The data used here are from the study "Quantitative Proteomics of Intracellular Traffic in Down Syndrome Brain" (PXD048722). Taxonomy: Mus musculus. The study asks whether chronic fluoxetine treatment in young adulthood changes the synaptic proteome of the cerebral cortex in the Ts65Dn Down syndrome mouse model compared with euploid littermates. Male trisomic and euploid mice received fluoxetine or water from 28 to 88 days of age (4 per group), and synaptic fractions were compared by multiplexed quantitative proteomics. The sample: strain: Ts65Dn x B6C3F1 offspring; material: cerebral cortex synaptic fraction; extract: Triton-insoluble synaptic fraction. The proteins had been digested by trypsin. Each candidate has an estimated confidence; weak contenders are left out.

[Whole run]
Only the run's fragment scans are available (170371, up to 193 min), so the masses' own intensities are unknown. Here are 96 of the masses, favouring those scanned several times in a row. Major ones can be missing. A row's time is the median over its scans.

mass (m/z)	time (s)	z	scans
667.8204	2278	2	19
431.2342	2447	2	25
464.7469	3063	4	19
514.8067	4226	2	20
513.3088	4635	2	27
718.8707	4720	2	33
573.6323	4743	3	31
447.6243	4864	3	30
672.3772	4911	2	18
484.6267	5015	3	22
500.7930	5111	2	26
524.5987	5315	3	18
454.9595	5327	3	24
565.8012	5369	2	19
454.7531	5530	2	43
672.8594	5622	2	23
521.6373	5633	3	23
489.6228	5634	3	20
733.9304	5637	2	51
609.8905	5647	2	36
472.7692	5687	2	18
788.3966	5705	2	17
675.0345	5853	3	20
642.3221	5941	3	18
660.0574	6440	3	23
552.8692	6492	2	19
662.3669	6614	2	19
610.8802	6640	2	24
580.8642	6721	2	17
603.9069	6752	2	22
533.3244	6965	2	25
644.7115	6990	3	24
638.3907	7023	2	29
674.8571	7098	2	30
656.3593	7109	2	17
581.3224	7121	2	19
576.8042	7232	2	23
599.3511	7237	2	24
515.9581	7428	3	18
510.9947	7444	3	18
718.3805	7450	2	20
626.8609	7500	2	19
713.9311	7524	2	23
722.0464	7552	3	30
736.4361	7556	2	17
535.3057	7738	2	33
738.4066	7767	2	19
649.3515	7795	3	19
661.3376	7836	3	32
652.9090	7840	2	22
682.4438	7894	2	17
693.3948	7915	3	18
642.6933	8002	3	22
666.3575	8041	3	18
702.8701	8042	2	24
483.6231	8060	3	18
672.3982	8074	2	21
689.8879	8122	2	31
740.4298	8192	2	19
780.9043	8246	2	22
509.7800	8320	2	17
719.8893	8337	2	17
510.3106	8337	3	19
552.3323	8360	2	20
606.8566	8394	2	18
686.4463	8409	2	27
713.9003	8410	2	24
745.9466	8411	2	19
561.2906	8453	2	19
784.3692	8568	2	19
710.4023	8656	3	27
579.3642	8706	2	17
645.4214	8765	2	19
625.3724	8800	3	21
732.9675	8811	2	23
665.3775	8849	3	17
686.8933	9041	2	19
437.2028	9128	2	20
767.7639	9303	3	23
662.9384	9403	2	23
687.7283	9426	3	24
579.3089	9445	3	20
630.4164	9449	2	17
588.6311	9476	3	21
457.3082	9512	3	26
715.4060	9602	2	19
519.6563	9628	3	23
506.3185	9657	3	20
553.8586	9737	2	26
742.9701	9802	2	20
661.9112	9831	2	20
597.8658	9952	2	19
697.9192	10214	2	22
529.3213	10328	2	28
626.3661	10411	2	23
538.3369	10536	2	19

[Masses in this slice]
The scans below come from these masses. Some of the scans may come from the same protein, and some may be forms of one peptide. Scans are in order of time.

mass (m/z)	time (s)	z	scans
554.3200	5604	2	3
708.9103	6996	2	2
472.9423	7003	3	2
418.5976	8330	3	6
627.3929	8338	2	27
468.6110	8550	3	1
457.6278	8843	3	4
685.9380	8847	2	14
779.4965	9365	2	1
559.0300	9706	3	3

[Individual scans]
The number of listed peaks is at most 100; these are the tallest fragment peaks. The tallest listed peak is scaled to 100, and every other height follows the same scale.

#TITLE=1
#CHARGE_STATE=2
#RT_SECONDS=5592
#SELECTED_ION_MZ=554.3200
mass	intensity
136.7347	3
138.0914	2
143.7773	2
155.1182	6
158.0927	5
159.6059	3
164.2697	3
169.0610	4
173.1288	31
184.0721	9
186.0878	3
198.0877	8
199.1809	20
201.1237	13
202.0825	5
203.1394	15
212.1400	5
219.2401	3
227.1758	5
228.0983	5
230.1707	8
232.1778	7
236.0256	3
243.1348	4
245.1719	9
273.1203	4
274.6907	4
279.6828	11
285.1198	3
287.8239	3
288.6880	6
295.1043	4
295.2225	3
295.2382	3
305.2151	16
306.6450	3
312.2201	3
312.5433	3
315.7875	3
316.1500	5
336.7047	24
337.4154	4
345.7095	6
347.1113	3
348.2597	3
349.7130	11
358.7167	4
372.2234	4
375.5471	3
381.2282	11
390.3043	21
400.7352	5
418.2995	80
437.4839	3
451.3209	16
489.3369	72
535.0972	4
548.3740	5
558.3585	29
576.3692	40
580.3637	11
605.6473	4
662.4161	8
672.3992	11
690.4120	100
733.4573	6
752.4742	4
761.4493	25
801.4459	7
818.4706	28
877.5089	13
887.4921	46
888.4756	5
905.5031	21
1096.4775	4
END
Putative peptide: [+304.2071]-IASNAGSIA (near certain)
Marked peaks: 158.09 -> int NA-28; 173.13 -> int SI-28; 184.07 -> int SN-18; 186.09 -> int NA; 201.12 -> int SI; 202.08 -> int SN; 203.14 -> y2; 273.12 -> int ASN; 305.22 -> cleaved tag; 390.30 -> a1; 418.30 -> b1; 489.34 -> b2; 548.37 -> a3; 558.36 -> b3-18; 576.37 -> b3; 662.42 -> a4; 672.40 -> b4-18; 690.41 -> b4; 733.46 -> a5; 761.45 -> b5; 801.45 -> b6-17; 818.47 -> b6; 877.51 -> a7; 887.49 -> b7-18; 888.48 -> b7-17; 905.50 -> b7

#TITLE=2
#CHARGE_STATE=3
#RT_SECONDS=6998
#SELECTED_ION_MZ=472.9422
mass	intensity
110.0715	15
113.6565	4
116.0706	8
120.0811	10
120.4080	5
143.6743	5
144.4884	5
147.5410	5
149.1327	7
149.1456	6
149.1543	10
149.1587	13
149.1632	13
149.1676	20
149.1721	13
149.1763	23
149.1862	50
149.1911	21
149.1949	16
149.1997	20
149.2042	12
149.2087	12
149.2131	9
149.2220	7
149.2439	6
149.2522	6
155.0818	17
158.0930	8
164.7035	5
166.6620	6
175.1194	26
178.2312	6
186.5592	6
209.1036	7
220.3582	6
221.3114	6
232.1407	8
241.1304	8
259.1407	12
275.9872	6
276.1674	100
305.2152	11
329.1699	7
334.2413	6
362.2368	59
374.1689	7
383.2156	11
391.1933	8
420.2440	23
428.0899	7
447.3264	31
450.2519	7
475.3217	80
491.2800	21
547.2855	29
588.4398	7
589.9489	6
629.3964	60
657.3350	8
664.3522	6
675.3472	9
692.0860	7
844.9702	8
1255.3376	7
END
Putative peptide: [+304.2071]-GIPGLQGVDTR (near certain)
Marked peaks: 155.08 -> int PG; 158.09 -> y1-17; 175.12 -> y1; 259.14 -> y2-17; 276.17 -> y2; 305.22 -> cleaved tag; 329.17 -> y6-18^2; 334.24 -> a1; 362.24 -> b1; 374.17 -> y3-17; 391.19 -> y3; 447.33 -> a2; 475.32 -> b2; 547.29 -> y5; 629.40 -> b4; 657.34 -> y6-18; 675.35 -> y6

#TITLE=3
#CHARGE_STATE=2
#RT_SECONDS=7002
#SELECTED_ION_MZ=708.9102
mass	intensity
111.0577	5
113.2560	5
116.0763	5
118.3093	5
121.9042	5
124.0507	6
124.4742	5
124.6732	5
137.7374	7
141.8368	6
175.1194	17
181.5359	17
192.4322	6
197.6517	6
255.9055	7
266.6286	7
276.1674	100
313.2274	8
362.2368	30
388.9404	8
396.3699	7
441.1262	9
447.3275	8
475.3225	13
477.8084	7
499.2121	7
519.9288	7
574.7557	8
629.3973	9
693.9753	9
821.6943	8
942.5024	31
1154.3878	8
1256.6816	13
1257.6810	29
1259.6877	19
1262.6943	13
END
The same neutral mass as scan 2, at another charge and at about the same time. Shared peaks include that scan's b1, b2, b4, y1 and y2.
Putative peptide: [+304.2071]-GIPGLQGVDTR (near certain)
Marked peaks: 175.12 -> y1; 276.17 -> y2; 362.24 -> b1; 447.33 -> a2; 475.32 -> b2; 629.40 -> b4; 942.50 -> y9

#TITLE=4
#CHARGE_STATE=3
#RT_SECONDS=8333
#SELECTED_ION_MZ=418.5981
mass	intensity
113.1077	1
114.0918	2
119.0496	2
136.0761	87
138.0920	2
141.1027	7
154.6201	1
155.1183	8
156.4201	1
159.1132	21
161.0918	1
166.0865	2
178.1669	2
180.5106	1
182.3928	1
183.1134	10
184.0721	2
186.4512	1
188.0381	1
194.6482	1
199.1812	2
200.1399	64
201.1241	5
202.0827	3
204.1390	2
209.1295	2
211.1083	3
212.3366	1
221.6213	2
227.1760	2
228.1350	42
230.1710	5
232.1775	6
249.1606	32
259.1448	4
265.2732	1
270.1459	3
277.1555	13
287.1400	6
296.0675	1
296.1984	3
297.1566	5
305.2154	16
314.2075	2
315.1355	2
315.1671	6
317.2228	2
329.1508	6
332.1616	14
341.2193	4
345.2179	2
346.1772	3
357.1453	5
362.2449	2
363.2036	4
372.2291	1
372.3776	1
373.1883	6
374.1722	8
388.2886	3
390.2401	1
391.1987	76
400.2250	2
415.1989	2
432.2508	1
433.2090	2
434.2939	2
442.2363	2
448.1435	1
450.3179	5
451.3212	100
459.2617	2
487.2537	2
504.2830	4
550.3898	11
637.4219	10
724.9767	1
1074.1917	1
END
Putative peptide: NLYIISVK[+304.2071] (near certain)
Marked peaks: 136.08 -> imm(Y); 183.11 -> int IS-18; 199.18 -> int II-28; 200.14 -> a2; 201.12 -> int IS; 211.11 -> b2-17; 227.18 -> int II; 228.14 -> b2; 249.16 -> int LY-28; 277.16 -> int LY; 296.20 -> int IIS-18; 305.22 -> cleaved tag; 314.21 -> int IIS; 363.20 -> a3; 373.19 -> b3-18; 374.17 -> b3-17; 390.24 -> int LYI; 391.20 -> b3; 434.29 -> y1-17; 451.32 -> y1; 487.25 -> b4-17; 504.28 -> b4; 550.39 -> y2; 637.42 -> y3

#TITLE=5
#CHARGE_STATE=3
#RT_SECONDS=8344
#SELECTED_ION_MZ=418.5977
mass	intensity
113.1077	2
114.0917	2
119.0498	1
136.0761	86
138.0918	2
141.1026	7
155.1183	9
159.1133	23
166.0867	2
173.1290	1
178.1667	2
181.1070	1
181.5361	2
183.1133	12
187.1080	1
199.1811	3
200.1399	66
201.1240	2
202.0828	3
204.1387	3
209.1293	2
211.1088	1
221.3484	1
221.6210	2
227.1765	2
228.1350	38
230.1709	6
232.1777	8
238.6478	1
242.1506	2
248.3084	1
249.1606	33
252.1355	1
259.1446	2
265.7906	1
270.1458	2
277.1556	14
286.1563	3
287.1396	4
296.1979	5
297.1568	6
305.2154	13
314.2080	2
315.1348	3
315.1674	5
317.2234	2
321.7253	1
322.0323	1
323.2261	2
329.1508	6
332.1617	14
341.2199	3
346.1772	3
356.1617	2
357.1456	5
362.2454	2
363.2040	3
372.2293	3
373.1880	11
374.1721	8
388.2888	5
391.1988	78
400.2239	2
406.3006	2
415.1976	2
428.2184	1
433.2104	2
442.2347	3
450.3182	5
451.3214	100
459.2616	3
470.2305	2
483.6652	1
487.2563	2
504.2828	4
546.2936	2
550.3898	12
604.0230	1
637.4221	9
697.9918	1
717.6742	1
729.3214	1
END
The same precursor as scan 4 and at about the same time. The peaks in common include scan 4's b2, b3, b4, y1, y2 and y3.
Putative peptide: NLYIISVK[+304.2071] (near certain)
Marked peaks: 136.08 -> imm(Y); 159.11 -> int SV-28; 173.13 -> int IS-28; 183.11 -> int IS-18; 187.11 -> int SV; 199.18 -> int II-28; 200.14 -> a2; 201.12 -> int IS; 211.11 -> b2-17; 227.18 -> int II; 228.14 -> b2; 249.16 -> int LY-28; 277.16 -> int LY; 296.20 -> int IIS-18; 305.22 -> cleaved tag; 314.21 -> int IIS; 363.20 -> a3; 373.19 -> b3-18; 374.17 -> b3-17; 391.20 -> b3; 451.32 -> y1; 487.26 -> b4-17; 504.28 -> b4; 550.39 -> y2; 637.42 -> y3

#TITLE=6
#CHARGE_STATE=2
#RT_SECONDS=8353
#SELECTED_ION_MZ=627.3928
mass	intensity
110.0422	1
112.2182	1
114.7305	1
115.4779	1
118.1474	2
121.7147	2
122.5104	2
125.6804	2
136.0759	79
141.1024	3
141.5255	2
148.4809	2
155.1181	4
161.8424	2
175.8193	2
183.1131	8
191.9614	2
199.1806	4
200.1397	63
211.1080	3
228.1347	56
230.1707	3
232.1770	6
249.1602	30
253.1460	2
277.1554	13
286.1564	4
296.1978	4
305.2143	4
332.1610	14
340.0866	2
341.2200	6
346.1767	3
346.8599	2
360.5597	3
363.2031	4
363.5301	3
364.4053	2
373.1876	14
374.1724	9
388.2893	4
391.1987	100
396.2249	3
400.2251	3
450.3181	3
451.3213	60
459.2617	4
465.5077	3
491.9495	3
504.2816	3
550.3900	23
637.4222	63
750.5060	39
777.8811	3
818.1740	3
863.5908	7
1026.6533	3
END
The same neutral mass as scan 5, in a different charge state and at about the same time. Recurring here: that scan's b2, b3, b4, y1, y2 and y3.
Putative peptide: NLYIISVK[+304.2071] (near certain)
Marked peaks: 136.08 -> imm(Y); 200.14 -> a2; 211.11 -> b2-17; 228.13 -> b2; 249.16 -> int LY-28; 277.16 -> int LY; 305.21 -> cleaved tag; 363.20 -> a3; 373.19 -> b3-18; 374.17 -> b3-17; 391.20 -> b3; 451.32 -> y1; 504.28 -> b4; 550.39 -> y2; 637.42 -> y3; 750.51 -> y4; 863.59 -> y5; 1026.65 -> y6

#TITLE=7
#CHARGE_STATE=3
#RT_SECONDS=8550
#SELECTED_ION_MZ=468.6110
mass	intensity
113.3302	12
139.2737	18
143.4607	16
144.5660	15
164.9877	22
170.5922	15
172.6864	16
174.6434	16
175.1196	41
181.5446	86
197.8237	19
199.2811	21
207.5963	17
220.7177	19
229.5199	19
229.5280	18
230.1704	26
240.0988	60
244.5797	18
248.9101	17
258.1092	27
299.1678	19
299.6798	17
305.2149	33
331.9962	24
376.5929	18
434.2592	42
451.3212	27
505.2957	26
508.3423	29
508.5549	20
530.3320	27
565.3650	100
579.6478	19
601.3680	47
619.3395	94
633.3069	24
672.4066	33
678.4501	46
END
Putative peptide: [+304.2071]-EANLAAIIER (very likely)
Marked peaks: 175.12 -> y1; 305.21 -> cleaved tag; 434.26 -> b1; 505.30 -> b2; 530.33 -> y4; 601.37 -> y5; 619.34 -> b3; 672.41 -> y6

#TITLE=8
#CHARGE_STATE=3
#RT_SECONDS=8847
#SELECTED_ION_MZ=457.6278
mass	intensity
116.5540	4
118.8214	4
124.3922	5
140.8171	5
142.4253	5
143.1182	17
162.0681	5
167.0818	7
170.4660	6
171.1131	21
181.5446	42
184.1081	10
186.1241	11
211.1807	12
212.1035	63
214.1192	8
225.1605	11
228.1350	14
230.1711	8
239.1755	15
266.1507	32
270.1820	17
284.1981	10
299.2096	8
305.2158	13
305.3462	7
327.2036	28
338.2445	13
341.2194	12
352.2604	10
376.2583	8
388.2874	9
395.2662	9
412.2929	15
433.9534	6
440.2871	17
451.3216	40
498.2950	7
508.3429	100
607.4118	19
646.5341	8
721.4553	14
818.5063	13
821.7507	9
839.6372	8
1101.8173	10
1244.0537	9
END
Putative peptide: IGIVGLPNVGK[+304.2071] (near certain)
Marked peaks: 143.12 -> a2; 171.11 -> b2; 270.18 -> int GIV; 284.20 -> b3; 305.22 -> cleaved tag; 327.20 -> int GIVG; 412.29 -> a5; 440.29 -> b5; 451.32 -> y1; 508.34 -> y2; 607.41 -> y3; 721.46 -> y4; 818.51 -> y5

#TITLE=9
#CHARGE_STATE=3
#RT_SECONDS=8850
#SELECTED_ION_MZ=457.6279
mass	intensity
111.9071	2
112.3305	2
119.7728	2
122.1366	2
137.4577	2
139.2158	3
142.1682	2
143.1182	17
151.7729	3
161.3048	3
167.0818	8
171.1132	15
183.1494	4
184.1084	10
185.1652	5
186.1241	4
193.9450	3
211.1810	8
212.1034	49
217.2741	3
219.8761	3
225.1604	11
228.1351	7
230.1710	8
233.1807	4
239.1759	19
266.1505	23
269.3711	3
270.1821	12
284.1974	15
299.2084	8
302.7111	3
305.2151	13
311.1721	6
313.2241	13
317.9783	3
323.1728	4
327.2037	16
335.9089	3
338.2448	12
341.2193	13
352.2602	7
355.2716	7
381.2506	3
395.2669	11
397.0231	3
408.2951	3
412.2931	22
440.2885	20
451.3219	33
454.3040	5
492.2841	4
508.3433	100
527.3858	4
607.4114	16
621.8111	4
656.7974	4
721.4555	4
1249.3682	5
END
The same precursor as scan 8 and at about the same time. Shared peaks include that scan's b2, b3, b5, y1, y2, y3 and y4.
Putative peptide: IGIVGLPNVGK[+304.2071] (near certain)
Marked peaks: 143.12 -> a2; 171.11 -> b2; 270.18 -> int GIV; 284.20 -> b3; 305.22 -> cleaved tag; 311.17 -> int PNV; 327.20 -> int GIVG; 412.29 -> a5; 440.29 -> b5; 451.32 -> y1; 508.34 -> y2; 607.41 -> y3; 721.46 -> y4

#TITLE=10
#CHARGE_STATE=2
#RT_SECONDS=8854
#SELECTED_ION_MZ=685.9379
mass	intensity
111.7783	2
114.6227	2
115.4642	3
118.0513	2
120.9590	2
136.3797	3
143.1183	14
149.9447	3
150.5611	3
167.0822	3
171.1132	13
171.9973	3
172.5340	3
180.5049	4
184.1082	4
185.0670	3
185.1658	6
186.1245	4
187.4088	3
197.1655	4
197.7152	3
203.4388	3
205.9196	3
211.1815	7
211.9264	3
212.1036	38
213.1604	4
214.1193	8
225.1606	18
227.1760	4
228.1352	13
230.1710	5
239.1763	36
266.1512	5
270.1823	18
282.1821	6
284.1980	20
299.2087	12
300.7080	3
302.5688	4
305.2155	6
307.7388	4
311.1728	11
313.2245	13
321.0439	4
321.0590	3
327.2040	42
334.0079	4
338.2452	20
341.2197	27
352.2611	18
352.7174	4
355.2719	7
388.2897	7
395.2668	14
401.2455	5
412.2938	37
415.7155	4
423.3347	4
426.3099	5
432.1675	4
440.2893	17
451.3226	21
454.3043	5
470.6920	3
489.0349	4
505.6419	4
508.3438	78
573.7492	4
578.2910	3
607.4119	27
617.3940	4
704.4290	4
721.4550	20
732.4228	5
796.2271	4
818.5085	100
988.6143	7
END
The same neutral mass as scan 8, at another charge and at about the same time. Recurring here: that scan's b2, b3, b5, y1, y2, y3, y4 and y5.
Putative peptide: IGIVGLPNVGK[+304.2071] (near certain)
Marked peaks: 143.12 -> a2; 171.11 -> b2; 270.18 -> int GIV; 284.20 -> b3; 305.22 -> cleaved tag; 311.17 -> int PNV; 327.20 -> int GIVG; 401.25 -> y5-17^2; 412.29 -> a5; 440.29 -> b5; 451.32 -> y1; 508.34 -> y2; 607.41 -> y3; 704.43 -> y4-17; 721.46 -> y4; 818.51 -> y5; 988.61 -> y7

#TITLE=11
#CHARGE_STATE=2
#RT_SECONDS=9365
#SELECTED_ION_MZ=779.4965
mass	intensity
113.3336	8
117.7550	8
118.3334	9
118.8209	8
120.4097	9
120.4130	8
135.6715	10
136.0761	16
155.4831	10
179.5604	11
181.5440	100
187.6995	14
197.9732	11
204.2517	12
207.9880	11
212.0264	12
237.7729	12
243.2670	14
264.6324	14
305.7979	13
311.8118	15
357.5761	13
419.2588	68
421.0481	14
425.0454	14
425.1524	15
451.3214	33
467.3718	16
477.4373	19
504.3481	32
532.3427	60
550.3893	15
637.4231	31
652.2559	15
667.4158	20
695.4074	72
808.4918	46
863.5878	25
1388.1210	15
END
Against scan 4, the neutral mass is about 304.21 Da heavier. The peaks in common include scan 4's y1, y2 and y3. Moved by the same mass: that scan's b2 to 532.34, b3 to 695.41, b4 to 808.49.
Putative peptide: [+304.2071]-NLYIISVK[+304.2071] (near certain)
Marked peaks: 136.08 -> imm(Y); 419.26 -> b1; 451.32 -> y1; 504.35 -> a2; 532.34 -> b2; 550.39 -> y2; 637.42 -> y3; 667.42 -> a3; 695.41 -> b3; 808.49 -> b4; 863.59 -> y5

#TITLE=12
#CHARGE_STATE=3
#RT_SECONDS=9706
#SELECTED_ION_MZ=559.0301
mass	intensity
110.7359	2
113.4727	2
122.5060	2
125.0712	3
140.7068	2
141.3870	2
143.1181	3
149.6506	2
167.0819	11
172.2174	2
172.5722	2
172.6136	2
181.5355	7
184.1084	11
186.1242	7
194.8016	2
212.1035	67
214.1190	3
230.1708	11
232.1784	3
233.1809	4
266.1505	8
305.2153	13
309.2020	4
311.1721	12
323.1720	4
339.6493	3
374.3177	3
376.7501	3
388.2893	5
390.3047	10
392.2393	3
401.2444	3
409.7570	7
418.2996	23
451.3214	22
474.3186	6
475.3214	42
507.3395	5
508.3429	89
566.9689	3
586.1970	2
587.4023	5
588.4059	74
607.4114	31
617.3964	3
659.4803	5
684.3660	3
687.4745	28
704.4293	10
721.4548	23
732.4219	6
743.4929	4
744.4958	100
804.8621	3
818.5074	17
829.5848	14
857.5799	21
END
Against scan 9, the neutral mass is about 304.21 Da heavier. The peaks in common include scan 9's y1, y2, y3 and y4. Moved by the same mass: that scan's b2 to 475.32, b3 to 588.41, b5 to 744.50.
Putative peptide: [+304.2071]-IGIVGLPNVGK[+304.2071] (near certain)
Marked peaks: 184.11 -> int PN-28; 186.12 -> int NV-28; 212.10 -> int PN; 214.12 -> int NV; 305.22 -> cleaved tag; 311.17 -> int PNV; 390.30 -> a1; 401.24 -> y5-17^2; 409.76 -> y5^2; 418.30 -> b1; 451.32 -> y1; 475.32 -> b2; 508.34 -> y2; 588.41 -> b3; 607.41 -> y3; 659.48 -> a4; 687.47 -> b4; 704.43 -> y4-17; 721.45 -> y4; 744.50 -> b5; 818.51 -> y5; 829.58 -> a6; 857.58 -> b6

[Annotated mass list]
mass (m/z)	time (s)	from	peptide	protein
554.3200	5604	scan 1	[+304.2071]-IASNAGSIA	Rpl23
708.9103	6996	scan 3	[+304.2071]-GIPGLQGVDTR	Cad
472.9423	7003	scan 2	[+304.2071]-GIPGLQGVDTR	Cad
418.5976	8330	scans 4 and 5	NLYIISVK[+304.2071]	Rpl23
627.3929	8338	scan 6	NLYIISVK[+304.2071]	Rpl23
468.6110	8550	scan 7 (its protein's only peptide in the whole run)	[+304.2071]-EANLAAIIER	Stmn2 (rests on one peptide)
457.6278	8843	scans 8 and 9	IGIVGLPNVGK[+304.2071]	Ola1
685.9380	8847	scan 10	IGIVGLPNVGK[+304.2071]	Ola1
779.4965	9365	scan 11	[+304.2071]-NLYIISVK[+304.2071]	Rpl23
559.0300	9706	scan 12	[+304.2071]-IGIVGLPNVGK[+304.2071]	Ola1

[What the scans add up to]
- Scans 1, 4, 5, 6 and 11: 2 peptides of Large ribosomal subunit protein uL14 (Rpl23, P62830). These scans cover residues 36-43 and 132-140 of its 140 residues.